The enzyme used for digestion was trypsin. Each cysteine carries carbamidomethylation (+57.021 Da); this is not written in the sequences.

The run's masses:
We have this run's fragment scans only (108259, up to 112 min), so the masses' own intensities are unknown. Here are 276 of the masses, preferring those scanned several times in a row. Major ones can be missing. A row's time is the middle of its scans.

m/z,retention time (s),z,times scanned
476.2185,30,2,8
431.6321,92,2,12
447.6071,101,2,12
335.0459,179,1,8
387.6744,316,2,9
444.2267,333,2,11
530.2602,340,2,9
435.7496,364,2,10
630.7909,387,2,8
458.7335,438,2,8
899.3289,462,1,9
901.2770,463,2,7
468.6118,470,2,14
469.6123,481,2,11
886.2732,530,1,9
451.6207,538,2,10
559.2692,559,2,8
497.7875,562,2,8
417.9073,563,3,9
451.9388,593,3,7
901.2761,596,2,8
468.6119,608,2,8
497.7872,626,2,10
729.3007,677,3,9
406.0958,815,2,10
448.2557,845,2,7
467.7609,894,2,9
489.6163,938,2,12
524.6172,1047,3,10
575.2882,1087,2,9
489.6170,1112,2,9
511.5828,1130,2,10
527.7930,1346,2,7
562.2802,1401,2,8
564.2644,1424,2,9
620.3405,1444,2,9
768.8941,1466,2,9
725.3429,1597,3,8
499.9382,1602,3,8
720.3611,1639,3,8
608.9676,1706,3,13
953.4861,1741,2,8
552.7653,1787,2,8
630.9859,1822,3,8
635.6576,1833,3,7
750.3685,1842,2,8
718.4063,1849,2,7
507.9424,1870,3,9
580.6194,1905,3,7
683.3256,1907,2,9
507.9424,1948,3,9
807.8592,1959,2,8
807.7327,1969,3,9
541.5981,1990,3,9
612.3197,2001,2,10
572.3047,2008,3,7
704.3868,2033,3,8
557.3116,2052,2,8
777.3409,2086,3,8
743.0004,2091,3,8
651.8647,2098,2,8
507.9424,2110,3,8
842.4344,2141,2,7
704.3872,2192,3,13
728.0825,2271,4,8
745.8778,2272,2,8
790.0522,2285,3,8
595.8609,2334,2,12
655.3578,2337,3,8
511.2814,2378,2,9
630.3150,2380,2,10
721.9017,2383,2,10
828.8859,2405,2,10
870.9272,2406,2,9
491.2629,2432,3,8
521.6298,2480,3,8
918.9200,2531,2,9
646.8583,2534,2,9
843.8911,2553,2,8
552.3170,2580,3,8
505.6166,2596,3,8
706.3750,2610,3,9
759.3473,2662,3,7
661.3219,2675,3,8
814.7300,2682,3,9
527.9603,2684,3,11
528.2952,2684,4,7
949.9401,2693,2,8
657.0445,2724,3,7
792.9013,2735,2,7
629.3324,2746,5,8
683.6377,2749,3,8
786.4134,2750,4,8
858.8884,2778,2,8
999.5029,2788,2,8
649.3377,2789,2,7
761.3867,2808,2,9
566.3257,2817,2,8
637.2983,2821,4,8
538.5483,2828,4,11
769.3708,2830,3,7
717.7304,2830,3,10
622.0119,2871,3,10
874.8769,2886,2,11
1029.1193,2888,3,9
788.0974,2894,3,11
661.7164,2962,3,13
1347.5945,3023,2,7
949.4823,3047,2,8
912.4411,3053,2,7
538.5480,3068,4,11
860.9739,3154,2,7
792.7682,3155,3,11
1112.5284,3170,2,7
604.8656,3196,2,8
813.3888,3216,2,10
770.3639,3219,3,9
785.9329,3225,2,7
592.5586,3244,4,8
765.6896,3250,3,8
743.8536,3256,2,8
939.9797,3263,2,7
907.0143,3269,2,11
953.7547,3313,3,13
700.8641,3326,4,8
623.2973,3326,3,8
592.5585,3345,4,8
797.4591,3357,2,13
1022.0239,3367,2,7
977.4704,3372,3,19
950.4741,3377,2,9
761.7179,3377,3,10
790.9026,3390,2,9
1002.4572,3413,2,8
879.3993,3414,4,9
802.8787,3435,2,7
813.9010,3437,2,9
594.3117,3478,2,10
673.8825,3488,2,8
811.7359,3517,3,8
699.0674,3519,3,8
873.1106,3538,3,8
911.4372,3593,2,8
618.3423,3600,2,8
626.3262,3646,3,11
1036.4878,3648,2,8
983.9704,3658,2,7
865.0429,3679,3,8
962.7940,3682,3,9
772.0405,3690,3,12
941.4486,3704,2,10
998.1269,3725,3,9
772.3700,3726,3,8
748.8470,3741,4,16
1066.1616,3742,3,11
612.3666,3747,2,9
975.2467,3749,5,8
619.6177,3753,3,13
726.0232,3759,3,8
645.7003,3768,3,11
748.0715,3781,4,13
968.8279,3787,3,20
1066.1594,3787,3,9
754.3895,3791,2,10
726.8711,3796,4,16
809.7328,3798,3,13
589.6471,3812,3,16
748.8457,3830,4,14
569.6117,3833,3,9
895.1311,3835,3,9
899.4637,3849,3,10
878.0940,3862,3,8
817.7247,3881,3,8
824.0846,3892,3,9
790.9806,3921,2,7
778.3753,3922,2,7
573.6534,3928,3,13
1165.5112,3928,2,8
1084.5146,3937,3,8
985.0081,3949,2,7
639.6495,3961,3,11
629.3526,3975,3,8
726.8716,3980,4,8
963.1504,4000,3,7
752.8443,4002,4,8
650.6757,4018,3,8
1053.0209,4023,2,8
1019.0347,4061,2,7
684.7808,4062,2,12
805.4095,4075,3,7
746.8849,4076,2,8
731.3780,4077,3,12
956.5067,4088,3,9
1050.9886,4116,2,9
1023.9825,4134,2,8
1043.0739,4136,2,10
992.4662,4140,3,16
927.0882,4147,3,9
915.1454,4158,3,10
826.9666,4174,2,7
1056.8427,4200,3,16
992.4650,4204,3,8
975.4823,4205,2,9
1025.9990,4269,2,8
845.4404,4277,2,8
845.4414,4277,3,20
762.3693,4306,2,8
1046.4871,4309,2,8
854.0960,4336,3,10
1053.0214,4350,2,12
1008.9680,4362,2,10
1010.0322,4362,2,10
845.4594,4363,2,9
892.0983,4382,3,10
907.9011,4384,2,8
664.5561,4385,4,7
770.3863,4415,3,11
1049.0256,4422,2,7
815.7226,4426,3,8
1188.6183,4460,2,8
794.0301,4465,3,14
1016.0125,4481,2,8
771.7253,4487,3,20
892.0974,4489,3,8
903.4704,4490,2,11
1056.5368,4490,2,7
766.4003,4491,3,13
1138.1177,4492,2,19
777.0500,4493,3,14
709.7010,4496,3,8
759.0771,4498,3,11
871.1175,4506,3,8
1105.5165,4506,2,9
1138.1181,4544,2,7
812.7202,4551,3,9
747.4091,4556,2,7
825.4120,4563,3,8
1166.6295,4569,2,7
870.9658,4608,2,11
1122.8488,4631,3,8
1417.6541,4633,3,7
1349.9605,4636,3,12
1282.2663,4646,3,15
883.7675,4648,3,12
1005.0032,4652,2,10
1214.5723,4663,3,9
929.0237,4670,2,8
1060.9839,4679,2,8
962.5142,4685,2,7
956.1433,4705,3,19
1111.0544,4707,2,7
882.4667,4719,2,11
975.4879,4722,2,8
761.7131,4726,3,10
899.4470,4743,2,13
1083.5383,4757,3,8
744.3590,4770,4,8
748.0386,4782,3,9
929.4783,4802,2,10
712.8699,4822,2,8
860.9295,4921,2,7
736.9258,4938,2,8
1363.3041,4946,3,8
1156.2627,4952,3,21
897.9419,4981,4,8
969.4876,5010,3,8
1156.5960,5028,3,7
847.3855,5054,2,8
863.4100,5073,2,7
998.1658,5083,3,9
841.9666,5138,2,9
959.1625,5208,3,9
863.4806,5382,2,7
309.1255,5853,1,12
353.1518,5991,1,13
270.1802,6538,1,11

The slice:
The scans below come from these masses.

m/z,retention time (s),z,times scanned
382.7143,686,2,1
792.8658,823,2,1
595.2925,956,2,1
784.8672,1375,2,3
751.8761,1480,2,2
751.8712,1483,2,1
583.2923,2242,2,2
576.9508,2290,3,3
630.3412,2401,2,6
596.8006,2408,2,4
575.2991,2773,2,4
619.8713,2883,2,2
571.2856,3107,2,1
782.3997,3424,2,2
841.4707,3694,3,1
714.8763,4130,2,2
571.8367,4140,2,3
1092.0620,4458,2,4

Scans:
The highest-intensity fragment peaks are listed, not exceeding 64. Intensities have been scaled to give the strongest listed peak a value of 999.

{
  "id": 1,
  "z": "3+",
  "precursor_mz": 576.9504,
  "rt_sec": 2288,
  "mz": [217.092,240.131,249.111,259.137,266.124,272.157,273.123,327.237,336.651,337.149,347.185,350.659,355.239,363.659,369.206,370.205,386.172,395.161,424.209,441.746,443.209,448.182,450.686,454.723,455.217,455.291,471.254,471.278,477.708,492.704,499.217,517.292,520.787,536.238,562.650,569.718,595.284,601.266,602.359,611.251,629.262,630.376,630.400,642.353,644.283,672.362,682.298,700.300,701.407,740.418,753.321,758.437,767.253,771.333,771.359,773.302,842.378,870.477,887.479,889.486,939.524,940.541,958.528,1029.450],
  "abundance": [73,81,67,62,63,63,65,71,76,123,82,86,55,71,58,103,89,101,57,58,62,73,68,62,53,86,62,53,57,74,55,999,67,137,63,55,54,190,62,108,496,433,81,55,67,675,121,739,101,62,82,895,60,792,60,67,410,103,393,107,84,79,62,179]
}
Best match: AGHESFAAAEGAIGIAEK, firm
Fragment matches: 266.12 (b3) | 347.19 (y3) | 350.66 (b7^2) | 386.17 (b8^2) | 395.16 (b4) | 471.25 (y10-17^2) | 517.29 (y5) | 601.27 (a6) | 611.25 (b6-18) | 629.26 (b6) | 630.38 (y6) | 682.30 (b7-18) | 700.30 (b7) | 701.41 (y7) | 740.42 (y8-18) | 753.32 (b8-18) | 758.44 (y8) | 771.33 (b8) | 842.38 (b9) | 887.48 (y9) | 958.53 (y10)

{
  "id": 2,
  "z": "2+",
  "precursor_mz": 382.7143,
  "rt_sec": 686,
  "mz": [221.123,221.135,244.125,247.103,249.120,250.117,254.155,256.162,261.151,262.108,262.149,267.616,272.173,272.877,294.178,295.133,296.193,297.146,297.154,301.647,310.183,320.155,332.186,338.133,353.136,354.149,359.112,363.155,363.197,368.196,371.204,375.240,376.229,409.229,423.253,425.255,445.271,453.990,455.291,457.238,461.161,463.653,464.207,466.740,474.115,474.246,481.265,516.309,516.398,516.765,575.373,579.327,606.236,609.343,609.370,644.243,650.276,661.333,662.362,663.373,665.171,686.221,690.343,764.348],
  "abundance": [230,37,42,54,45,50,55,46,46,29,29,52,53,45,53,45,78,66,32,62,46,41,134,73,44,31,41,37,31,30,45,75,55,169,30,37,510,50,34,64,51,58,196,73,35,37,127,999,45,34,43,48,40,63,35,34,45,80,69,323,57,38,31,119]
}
Best match: TFALANK, good
Fragment matches: 221.12 (a2) | 244.13 (y2-17) | 249.12 (b2) | 256.16 (internal ALA) | 261.15 (y2) | 320.16 (b3) | 332.19 (y3) | 445.27 (y4) | 516.31 (y5) | 663.37 (y6)

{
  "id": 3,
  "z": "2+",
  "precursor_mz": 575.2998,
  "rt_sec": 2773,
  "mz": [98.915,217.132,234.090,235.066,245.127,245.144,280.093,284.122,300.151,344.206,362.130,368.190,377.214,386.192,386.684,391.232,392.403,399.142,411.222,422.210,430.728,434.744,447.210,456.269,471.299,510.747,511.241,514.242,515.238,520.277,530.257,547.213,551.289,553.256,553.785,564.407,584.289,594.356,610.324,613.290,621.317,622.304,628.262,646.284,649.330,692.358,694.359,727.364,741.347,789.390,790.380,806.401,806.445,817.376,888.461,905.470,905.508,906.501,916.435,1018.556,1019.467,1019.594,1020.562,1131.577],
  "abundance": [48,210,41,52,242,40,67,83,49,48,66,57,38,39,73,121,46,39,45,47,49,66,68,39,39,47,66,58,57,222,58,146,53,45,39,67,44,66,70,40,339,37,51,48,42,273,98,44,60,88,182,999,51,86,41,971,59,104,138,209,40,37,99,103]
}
Best match: MLVNATEMLK, firm
Fragment matches: 217.13 (a2) | 245.13 (b2) | 344.21 (b3) | 391.23 (y3) | 520.28 (y4) | 613.29 (b6-17) | 621.32 (y5) | 692.36 (y6) | 741.35 (b7-18) | 789.39 (y7-17) | 806.40 (y7) | 888.46 (y8-17) | 905.47 (y8) | 1018.56 (y9)

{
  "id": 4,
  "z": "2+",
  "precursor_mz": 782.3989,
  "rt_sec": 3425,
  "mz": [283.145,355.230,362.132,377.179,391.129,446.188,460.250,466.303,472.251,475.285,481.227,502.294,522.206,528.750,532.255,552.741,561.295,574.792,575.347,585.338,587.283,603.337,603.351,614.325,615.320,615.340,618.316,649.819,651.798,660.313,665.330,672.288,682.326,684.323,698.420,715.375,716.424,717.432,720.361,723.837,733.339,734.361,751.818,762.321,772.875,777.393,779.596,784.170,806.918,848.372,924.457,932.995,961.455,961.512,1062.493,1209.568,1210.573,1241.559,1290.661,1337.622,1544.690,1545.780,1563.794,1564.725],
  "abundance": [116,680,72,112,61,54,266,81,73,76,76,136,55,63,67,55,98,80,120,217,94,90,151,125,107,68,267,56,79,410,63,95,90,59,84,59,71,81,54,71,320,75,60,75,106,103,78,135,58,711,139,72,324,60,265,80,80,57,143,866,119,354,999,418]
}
Best match: LLQFTLDDGTGVER, firm
Fragment matches: 355.23 (b3) | 377.18 (internal QFT) | 460.25 (y4) | 481.23 (y9^2) | 502.29 (b4) | 561.30 (y5) | 575.35 (a5) | 585.34 (b5-18) | 603.35 (b5) | 618.32 (y6) | 660.31 (y12-18^2) | 698.42 (b6-18) | 716.42 (b6) | 733.34 (y7) | 848.37 (y8) | 961.46 (y9) | 1062.49 (y10) | 1209.57 (y11) | 1210.57 (y11 iso1) | 1337.62 (y12) | 1563.79 (p)

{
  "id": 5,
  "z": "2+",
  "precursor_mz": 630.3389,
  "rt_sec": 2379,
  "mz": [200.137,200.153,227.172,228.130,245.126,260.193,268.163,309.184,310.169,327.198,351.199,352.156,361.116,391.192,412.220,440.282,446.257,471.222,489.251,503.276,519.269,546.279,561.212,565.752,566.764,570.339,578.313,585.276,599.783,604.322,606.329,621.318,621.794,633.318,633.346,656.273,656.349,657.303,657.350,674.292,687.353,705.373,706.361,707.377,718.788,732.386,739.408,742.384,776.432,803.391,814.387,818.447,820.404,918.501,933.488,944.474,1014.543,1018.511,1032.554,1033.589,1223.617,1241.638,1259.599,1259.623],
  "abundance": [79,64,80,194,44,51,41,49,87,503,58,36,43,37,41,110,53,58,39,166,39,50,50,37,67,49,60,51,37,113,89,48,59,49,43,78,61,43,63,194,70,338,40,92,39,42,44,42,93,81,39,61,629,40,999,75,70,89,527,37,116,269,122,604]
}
Best match: NLVLDTTGADIK, firm
Fragment matches: 200.14 (a2) | 228.13 (b2) | 260.19 (y2) | 309.18 (b3-18) | 310.17 (b3-17) | 327.20 (b3) | 440.28 (b4) | 446.26 (y4) | 503.28 (y5) | 604.32 (y6) | 656.35 (b6) | 687.35 (y7-18) | 705.37 (y7) | 739.41 (b7-18) | 820.40 (y8) | 933.49 (y9) | 1014.54 (y10-18) | 1032.55 (y10)

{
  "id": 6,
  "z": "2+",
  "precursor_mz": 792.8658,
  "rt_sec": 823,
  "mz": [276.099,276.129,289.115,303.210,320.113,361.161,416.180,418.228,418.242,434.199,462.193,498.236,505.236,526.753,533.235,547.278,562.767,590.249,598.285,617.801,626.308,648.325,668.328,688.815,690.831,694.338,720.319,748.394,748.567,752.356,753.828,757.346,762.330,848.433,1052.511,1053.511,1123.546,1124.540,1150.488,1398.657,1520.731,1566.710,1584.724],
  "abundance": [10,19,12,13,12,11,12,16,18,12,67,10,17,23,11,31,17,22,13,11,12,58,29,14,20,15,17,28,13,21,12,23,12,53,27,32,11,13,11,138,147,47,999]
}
Best match: ADFGAAGM(+15.99)TVTEDRK, firm
Fragment matches: 276.10 (internal AGM(+15.99)) | 303.21 (y2) | 418.24 (y3) | 434.20 (a5) | 462.19 (b5) | 498.24 (y8^2) | 505.24 (a6) | 526.75 (y9^2) | 533.24 (b6) | 547.28 (y4) | 590.25 (b7) | 617.80 (y12-17^2) | 626.31 (y12^2) | 648.33 (y5) | 690.83 (y13-18^2) | 757.35 (y14^2) | 848.43 (y7) | 1052.51 (y9) | 1053.51 (y9 iso1) | 1123.55 (y10) | 1124.54 (y10 iso1) | 1398.66 (y13) | 1584.72 (p)

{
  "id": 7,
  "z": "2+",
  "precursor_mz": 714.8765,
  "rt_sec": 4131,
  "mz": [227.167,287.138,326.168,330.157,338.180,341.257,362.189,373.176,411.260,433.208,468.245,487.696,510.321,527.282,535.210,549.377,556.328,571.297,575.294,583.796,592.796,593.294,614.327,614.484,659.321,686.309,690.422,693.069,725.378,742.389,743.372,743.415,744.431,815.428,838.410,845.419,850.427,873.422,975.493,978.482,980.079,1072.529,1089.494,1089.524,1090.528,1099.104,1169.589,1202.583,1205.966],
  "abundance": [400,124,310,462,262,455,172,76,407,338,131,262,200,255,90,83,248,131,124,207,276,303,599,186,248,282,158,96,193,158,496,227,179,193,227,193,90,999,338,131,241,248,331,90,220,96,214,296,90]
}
Best match: ILLDTMQYLYR, firm
Fragment matches: 338.18 (y2) | 556.33 (b5) | 592.80 (y9-18^2) | 593.29 (y9-18^2 iso1) | 614.33 (y4) | 742.39 (y5) | 815.43 (b7) | 873.42 (y6) | 978.48 (b8) | 1089.49 (y8) | 1202.58 (y9)

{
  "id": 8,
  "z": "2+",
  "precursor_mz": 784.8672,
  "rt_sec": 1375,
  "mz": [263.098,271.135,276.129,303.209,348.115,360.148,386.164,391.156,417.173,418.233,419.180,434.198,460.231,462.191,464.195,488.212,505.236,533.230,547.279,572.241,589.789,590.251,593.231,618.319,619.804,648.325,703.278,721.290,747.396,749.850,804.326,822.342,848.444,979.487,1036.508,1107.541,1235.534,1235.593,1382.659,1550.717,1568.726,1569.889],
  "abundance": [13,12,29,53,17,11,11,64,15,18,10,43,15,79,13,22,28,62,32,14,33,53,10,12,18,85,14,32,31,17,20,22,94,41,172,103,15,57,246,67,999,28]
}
Against scan 6, this peptide measures about 16.00 Da lighter. The peaks in common include that scan's b5, b6, b7, y2, y3, y4, y5 and y7. Moved by the same mass: scan 6's y9 to 1036.51, y10 to 1107.54, y13 to 1382.66.
Best match: ADFGAAGMTVTEDRK, firm
Fragment matches: 263.10 (internal DF) | 303.21 (y2) | 391.16 (b4) | 418.23 (y3) | 434.20 (a5) | 462.19 (b5) | 505.24 (a6) | 533.23 (b6) | 547.28 (y4) | 572.24 (b7-18) | 589.79 (y11^2) | 590.25 (b7) | 648.33 (y5) | 703.28 (b8-18) | 721.29 (b8) | 747.40 (y6) | 804.33 (b9-18) | 822.34 (b9) | 848.44 (y7) | 979.49 (y8) | 1036.51 (y9) | 1107.54 (y10) | 1235.59 (y12) | 1382.66 (y13) | 1568.73 (p)

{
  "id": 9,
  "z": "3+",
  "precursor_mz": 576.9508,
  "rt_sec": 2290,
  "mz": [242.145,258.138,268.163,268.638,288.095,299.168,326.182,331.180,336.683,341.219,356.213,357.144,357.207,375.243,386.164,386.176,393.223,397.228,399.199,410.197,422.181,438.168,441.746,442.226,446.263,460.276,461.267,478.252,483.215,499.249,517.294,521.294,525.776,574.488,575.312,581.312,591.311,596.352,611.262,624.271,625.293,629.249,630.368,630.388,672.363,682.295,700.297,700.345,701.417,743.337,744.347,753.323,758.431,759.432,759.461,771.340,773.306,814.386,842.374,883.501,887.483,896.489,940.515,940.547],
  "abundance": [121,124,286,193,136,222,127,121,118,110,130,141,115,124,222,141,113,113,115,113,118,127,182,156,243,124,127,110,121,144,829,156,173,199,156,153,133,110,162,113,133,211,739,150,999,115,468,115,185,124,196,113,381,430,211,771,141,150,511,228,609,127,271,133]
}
Same precursor as scan 1 and at about the same time. The peaks in common include scan 1's b8, b8^2, b9, y5, y6, y7, y8 and y9.
Best match: AGHESFAAAEGAIGIAEK, good
Fragment matches: 299.17 (internal GAIG) | 386.18 (b8^2) | 460.28 (y4) | 517.29 (y5) | 611.26 (b6-18) | 630.39 (y6) | 682.30 (b7-18) | 700.30 (b7) | 701.42 (y7) | 753.32 (b8-18) | 758.43 (y8) | 771.34 (b8) | 814.39 (a9) | 842.37 (b9) | 887.48 (y9) | 940.52 (y10-18)

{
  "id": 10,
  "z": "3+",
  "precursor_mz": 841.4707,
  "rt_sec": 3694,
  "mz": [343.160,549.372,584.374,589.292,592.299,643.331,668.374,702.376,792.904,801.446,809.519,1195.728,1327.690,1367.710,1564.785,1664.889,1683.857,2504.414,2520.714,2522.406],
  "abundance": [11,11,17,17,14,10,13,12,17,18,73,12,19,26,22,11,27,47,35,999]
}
Best match: LREITVDSALNDATTLPKPILNK, tentative
Fragment matches: 584.37 (y5) | 809.52 (y7) | 1195.73 (y11) | 1327.69 (b12) | 2522.41 (p)

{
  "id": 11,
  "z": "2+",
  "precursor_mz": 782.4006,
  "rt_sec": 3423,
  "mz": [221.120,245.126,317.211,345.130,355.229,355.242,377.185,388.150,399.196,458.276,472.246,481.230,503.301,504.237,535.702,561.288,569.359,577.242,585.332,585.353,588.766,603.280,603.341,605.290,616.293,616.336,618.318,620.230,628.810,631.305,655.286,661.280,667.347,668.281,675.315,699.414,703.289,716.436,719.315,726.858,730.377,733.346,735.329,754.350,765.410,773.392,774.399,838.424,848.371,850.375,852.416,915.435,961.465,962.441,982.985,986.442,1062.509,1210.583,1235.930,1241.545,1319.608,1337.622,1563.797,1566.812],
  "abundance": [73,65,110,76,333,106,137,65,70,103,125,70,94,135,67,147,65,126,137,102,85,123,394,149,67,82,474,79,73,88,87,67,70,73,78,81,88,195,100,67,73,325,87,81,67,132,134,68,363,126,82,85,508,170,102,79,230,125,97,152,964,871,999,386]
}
Same precursor as scan 4 and at about the same time. The peaks in common include scan 4's y5, y6, y7, y8, y9, y9^2, y10 and y12.
Best match: LLQFTLDDGTGVER, firm
Fragment matches: 355.23 (b3) | 481.23 (y9^2) | 561.29 (y5) | 585.33 (b5-18) | 603.34 (b5) | 605.29 (y11^2) | 618.32 (y6) | 699.41 (b6-17) | 716.44 (b6) | 733.35 (y7) | 773.39 (p-18^2) | 848.37 (y8) | 961.47 (y9) | 1062.51 (y10) | 1319.61 (y12-18) | 1337.62 (y12) | 1563.80 (p)

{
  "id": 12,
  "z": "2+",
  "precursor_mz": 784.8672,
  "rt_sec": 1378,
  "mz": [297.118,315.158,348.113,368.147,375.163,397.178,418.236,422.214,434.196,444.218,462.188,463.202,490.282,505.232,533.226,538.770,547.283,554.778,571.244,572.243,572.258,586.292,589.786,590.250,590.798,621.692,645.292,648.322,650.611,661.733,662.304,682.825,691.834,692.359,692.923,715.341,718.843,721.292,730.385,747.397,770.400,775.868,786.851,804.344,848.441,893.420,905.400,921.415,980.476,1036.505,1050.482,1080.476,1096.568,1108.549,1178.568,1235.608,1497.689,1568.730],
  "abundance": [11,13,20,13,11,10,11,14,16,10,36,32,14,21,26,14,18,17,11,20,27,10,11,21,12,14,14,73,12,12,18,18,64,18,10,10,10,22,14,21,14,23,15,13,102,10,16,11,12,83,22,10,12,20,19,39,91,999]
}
The same precursor as scan 8 and at about the same time. The peaks in common include that scan's y3, y4, y5, y6, y7, y9, y11^2 and y12.
Best match: ADFGAAGMTVTEDRK, firm
Fragment matches: 418.24 (y3) | 462.19 (b5) | 533.23 (b6) | 547.28 (y4) | 572.24 (b7-18) | 589.79 (y11^2) | 590.25 (b7) | 648.32 (y5) | 682.83 (y13-18^2) | 691.83 (y13^2) | 721.29 (b8) | 730.39 (y6-17) | 747.40 (y6) | 775.87 (p-18^2) | 804.34 (b9-18) | 848.44 (y7) | 921.42 (b10) | 1036.51 (y9) | 1178.57 (y11) | 1235.61 (y12) | 1497.69 (y14) | 1568.73 (p)

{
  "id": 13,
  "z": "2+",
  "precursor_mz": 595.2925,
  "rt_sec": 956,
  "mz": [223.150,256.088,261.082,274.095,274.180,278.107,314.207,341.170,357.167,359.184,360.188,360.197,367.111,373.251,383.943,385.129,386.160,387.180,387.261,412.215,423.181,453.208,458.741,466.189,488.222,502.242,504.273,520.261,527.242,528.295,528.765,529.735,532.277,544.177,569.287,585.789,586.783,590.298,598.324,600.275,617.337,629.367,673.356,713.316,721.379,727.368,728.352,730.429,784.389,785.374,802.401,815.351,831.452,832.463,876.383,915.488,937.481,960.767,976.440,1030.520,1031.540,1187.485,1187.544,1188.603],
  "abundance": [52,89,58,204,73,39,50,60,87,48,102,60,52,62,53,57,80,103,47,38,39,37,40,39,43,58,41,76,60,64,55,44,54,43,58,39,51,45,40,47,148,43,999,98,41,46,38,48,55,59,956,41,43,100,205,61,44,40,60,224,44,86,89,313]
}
Best match: TIVYNVNHET, tentative
Fragment matches: 314.21 (b3) | 357.17 (y6^2) | 386.16 (y3) | 488.22 (y8^2) | 586.78 (p-17^2) | 673.36 (b6-17) | 713.32 (y6) | 876.38 (y7)

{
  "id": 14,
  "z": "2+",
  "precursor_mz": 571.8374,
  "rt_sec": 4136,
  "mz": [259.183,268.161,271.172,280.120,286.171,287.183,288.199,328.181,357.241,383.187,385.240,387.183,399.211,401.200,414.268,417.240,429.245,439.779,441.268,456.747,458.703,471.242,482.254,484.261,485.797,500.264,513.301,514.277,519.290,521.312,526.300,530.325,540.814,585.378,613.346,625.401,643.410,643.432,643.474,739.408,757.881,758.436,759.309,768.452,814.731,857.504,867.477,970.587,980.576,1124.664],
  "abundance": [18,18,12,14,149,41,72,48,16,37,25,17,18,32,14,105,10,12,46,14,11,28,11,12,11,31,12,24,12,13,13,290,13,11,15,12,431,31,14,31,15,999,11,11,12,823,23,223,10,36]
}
Best match: TAIVDLIELR, firm
Fragment matches: 268.16 (b3-18) | 271.17 (y2-17) | 286.17 (b3) | 288.20 (y2) | 328.18 (internal IVD) | 385.24 (b4) | 417.24 (y3) | 429.25 (y7^2) | 441.27 (internal IVDL) | 471.24 (internal DLIE) | 482.25 (b5-18) | 485.80 (y8^2) | 500.26 (b5) | 513.30 (y4-17) | 521.31 (y9^2) | 530.33 (y4) | 613.35 (b6) | 625.40 (y5-18) | 643.41 (y5) | 758.44 (y6) | 857.50 (y7) | 970.59 (y8)

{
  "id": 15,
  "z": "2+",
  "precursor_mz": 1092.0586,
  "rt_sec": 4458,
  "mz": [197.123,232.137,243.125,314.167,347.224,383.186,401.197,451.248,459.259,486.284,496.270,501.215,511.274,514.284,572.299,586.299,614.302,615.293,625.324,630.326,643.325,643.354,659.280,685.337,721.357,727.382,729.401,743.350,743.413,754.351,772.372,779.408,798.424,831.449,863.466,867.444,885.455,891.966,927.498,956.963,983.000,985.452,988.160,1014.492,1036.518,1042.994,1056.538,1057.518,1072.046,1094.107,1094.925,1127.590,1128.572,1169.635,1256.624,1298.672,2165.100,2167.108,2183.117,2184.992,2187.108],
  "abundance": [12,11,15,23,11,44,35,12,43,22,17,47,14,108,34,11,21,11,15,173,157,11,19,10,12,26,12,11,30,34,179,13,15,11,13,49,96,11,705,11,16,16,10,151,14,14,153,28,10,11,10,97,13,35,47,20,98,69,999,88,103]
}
Best match: SLAEIEEIELEPSLGNGGLGR, firm
Fragment matches: 232.14 (y2) | 383.19 (b4-18) | 401.20 (b4) | 459.26 (y5) | 496.27 (b5-18) | 501.22 (internal EIEE) | 514.28 (b5) | 625.32 (b6-18) | 630.33 (y7) | 643.33 (b6) | 743.41 (y8) | 754.35 (b7-18) | 772.37 (b7) | 867.44 (b8-18) | 885.46 (b8) | 891.97 (y17^2) | 927.50 (y10) | 983.00 (y19-18^2) | 1014.49 (b9) | 1056.54 (y11) | 1127.59 (b10) | 1169.64 (y12) | 1256.62 (b11) | 1298.67 (y13) | 2183.12 (p)

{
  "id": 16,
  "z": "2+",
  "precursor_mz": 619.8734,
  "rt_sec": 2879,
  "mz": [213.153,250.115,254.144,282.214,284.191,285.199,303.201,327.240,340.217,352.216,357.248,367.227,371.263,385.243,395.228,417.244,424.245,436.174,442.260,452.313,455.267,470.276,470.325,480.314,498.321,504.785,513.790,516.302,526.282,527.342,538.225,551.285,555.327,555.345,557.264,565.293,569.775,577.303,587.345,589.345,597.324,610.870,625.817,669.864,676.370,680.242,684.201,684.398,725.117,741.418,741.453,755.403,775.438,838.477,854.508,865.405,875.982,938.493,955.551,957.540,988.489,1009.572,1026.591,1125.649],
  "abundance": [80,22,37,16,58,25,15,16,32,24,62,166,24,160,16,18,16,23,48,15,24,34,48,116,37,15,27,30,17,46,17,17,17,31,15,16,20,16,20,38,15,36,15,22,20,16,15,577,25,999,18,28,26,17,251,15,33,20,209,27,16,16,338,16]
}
Best match: IVATLGPAVEIR, firm
Fragment matches: 284.19 (b3) | 357.25 (a4) | 367.23 (b4-18) | 385.24 (b4) | 417.24 (y3) | 480.31 (b5-18) | 498.32 (b5) | 504.79 (y10-18^2) | 513.79 (y10^2) | 516.30 (y4) | 555.35 (b6) | 587.35 (y5) | 610.87 (p-18^2) | 684.40 (y6) | 741.42 (y7) | 854.51 (y8) | 955.55 (y9) | 1009.57 (y10-17) | 1026.59 (y10) | 1125.65 (y11)

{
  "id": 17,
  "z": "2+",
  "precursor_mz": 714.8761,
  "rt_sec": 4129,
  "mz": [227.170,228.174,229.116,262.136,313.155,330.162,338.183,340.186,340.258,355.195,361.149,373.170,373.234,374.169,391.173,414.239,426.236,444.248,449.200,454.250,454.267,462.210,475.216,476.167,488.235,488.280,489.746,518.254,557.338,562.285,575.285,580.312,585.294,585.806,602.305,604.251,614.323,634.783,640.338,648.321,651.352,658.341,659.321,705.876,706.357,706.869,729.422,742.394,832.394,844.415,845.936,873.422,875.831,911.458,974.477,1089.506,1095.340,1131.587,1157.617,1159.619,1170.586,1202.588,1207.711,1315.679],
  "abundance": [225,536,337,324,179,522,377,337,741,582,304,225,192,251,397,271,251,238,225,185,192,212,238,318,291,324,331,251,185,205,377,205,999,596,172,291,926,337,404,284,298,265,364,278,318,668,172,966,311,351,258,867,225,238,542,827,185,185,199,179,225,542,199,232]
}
Same precursor as scan 7 and at about the same time. The peaks in common include scan 7's y2, y4, y5, y6, y8 and y9.
Best match: ILLDTMQYLYR, firm
Fragment matches: 338.18 (y2) | 340.26 (b3) | 614.32 (y4) | 658.34 (y10^2) | 705.88 (p-18^2) | 742.39 (y5) | 873.42 (y6) | 974.48 (y7) | 1089.51 (y8) | 1202.59 (y9) | 1315.68 (y10)

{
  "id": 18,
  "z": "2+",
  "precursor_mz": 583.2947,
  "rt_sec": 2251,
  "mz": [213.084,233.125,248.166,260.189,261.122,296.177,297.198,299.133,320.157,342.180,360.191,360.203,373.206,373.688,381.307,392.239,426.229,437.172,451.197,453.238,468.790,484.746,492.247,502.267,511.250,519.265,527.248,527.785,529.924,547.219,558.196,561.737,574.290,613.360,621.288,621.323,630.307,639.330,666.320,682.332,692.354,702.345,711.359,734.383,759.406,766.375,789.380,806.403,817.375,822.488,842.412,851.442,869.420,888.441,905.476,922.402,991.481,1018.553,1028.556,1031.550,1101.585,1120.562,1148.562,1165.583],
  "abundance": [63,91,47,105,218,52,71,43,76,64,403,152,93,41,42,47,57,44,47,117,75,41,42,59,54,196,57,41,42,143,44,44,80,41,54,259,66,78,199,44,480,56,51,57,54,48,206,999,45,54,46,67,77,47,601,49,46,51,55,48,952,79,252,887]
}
Compared with scan 3, this peptide measures about 15.99 Da heavier. The peaks in common include scan 3's y5, y6, y7, y8 and y9. Shifted by that mass: that scan's b2 to 261.12, b3 to 360.19.
Best match: M(+15.99)LVNATEMLK, firm
Fragment matches: 261.12 (b2) | 342.18 (b3-18) | 360.19 (b3) | 453.24 (y8^2) | 502.27 (y4-18) | 574.29 (p-18^2) | 621.32 (y5) | 692.35 (y6) | 711.36 (b7-64) | 789.38 (y7-17) | 806.40 (y7) | 888.44 (y8-17) | 905.48 (y8) | 1018.55 (y9) | 1165.58 (p)

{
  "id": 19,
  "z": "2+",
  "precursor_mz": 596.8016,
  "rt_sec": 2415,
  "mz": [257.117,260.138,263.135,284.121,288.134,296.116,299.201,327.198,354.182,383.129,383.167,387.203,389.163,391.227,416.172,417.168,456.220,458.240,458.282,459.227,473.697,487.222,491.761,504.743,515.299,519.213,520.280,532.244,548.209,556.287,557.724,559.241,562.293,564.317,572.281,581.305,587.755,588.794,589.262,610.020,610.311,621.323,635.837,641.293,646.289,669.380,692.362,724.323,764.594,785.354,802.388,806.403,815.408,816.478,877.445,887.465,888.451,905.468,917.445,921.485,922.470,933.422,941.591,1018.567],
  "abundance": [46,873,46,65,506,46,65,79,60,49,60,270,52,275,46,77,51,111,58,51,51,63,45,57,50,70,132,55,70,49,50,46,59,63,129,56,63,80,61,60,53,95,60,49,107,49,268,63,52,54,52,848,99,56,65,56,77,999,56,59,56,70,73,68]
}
Against scan 3, the neutral mass is about 43.00 Da heavier. Shared peaks include that scan's y4, y5, y6, y7, y8 and y9. Shifted by that mass: that scan's b2 to 288.13, b3 to 387.20.
Best match: (+43.01)-MLVNATEMLK, good
Fragment matches: 260.14 (a2) | 288.13 (b2) | 387.20 (b3) | 520.28 (y4) | 572.28 (b5) | 621.32 (y5) | 692.36 (y6) | 785.35 (b7-17) | 802.39 (b7) | 806.40 (y7) | 887.47 (y8-18) | 888.45 (y8-17) | 905.47 (y8) | 933.42 (b8) | 1018.57 (y9)

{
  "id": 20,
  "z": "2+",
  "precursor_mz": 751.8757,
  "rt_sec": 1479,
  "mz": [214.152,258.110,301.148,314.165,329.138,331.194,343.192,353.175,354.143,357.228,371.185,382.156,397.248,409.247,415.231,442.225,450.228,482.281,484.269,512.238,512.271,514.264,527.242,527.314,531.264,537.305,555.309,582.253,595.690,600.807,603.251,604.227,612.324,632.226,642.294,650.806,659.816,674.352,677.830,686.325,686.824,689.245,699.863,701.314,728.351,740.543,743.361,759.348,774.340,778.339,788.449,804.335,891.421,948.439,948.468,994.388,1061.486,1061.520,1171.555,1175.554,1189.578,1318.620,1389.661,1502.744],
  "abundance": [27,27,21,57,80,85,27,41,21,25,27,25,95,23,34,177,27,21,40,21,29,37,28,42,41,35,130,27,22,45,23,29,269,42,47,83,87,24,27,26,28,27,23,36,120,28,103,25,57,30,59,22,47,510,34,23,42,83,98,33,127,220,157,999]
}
Best match: IAEQLGYDTDHIK, firm
Fragment matches: 314.17 (b3) | 397.25 (y3) | 442.23 (b4) | 512.27 (y4) | 527.31 (a5) | 531.26 (y9^2) | 537.31 (b5-18) | 555.31 (b5) | 612.32 (b6) | 650.81 (y11-18^2) | 659.82 (y11^2) | 686.33 (y12-18^2) | 686.82 (y12-17^2) | 728.35 (y6) | 743.36 (p-17^2) | 891.42 (y7) | 948.44 (y8) | 1061.52 (y9) | 1171.56 (y10-18) | 1189.58 (y10) | 1318.62 (y11) | 1389.66 (y12) | 1502.74 (p)

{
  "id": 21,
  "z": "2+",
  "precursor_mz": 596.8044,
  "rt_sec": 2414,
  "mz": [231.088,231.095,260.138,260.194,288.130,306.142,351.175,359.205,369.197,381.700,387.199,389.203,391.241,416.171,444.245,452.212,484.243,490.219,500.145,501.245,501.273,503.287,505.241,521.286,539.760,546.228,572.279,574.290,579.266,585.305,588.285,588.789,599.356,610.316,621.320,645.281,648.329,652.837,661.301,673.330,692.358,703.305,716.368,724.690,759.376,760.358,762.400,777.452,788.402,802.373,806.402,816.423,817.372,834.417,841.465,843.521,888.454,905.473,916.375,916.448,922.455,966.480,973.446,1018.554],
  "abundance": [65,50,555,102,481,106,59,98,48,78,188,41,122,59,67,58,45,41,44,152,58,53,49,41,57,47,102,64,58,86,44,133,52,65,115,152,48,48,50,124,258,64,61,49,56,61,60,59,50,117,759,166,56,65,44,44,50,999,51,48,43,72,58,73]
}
Same precursor as scan 19 and at about the same time. Shared peaks include that scan's b3, b5, b7, y5, y6, y7, y8 and y9.
Best match: (+43.01)-MLVNATEMLK, good
Fragment matches: 231.10 (internal TE) | 260.14 (a2) | 260.19 (y2) | 288.13 (b2) | 359.21 (a3) | 369.20 (b3-18) | 387.20 (b3) | 391.24 (y3) | 501.25 (b4) | 501.27 (y9-17^2) | 572.28 (b5) | 588.29 (p-17^2) | 621.32 (y5) | 673.33 (b6) | 692.36 (y6) | 788.40 (y7-18) | 802.37 (b7) | 806.40 (y7) | 888.45 (y8-17) | 905.47 (y8) | 916.38 (b8-17) | 1018.55 (y9)

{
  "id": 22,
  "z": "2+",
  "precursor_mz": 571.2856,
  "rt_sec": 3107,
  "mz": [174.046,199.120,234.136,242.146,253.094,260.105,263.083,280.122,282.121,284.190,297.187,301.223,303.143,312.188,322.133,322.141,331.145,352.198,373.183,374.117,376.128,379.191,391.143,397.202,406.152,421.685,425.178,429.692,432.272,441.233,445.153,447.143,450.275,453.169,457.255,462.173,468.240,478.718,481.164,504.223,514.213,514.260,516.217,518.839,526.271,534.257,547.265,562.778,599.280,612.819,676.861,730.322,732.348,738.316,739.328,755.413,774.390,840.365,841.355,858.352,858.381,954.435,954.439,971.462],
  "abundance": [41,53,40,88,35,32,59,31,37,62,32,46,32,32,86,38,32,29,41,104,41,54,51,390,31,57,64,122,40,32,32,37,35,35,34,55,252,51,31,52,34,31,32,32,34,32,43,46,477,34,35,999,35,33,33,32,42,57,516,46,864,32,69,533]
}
Best match: GLLQMMAYSK, firm
Fragment matches: 242.15 (internal LQ) | 260.11 (internal QM) | 263.08 (internal MM) | 284.19 (b3) | 373.18 (internal LQM) | 379.19 (y3-18) | 391.14 (internal QMM) | 397.20 (y3) | 429.69 (y7^2) | 468.24 (y4) | 504.22 (internal LQMM) | 526.27 (b5-17) | 534.26 (y9-17^2) | 562.78 (p-17^2) | 599.28 (y5) | 730.32 (y6) | 840.37 (y7-18) | 841.36 (y7-17) | 858.38 (y7) | 954.44 (y8-17) | 971.46 (y8)

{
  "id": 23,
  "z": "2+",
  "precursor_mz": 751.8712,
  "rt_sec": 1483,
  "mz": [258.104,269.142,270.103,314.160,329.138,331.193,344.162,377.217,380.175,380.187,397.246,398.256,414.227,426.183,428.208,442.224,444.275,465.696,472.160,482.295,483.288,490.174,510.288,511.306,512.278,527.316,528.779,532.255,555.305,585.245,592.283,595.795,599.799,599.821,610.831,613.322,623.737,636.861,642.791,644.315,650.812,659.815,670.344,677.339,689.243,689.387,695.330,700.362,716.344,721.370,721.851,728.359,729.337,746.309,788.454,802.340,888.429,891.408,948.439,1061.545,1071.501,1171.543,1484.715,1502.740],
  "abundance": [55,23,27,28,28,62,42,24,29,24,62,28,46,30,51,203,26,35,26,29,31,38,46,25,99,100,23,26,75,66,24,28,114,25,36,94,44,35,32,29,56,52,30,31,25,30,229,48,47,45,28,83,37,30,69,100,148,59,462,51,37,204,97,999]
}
The same precursor as scan 20 and at about the same time. Recurring here: that scan's b4, b5, y3, y4, y6, y7, y8 and y11^2.
Best match: IAEQLGYDTDHIK, firm
Fragment matches: 397.25 (y3) | 428.21 (internal EQLG) | 442.22 (b4) | 512.28 (y4) | 527.32 (a5) | 555.31 (b5) | 613.32 (y5) | 650.81 (y11-18^2) | 659.82 (y11^2) | 695.33 (y12^2) | 728.36 (y6) | 891.41 (y7) | 948.44 (y8) | 1061.55 (y9) | 1171.54 (y10-18) | 1502.74 (p)

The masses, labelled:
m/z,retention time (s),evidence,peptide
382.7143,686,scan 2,TFALANK
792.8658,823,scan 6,ADFGAAGM(+15.99)TVTEDRK
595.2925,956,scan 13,TIVYNVNHET (only a guess)
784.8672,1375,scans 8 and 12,ADFGAAGMTVTEDRK
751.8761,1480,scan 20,IAEQLGYDTDHIK
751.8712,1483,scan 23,IAEQLGYDTDHIK
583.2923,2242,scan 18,M(+15.99)LVNATEMLK
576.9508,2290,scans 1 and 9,AGHESFAAAEGAIGIAEK
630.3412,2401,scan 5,NLVLDTTGADIK
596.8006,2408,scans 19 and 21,(+43.01)-MLVNATEMLK
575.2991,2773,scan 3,MLVNATEMLK
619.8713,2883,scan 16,IVATLGPAVEIR
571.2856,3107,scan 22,GLLQMMAYSK
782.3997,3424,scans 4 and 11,LLQFTLDDGTGVER
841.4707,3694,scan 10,LREITVDSALNDATTLPKPILNK (uncertain)
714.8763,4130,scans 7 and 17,ILLDTMQYLYR
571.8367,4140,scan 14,TAIVDLIELR
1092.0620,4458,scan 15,SLAEIEEIELEPSLGNGGLGR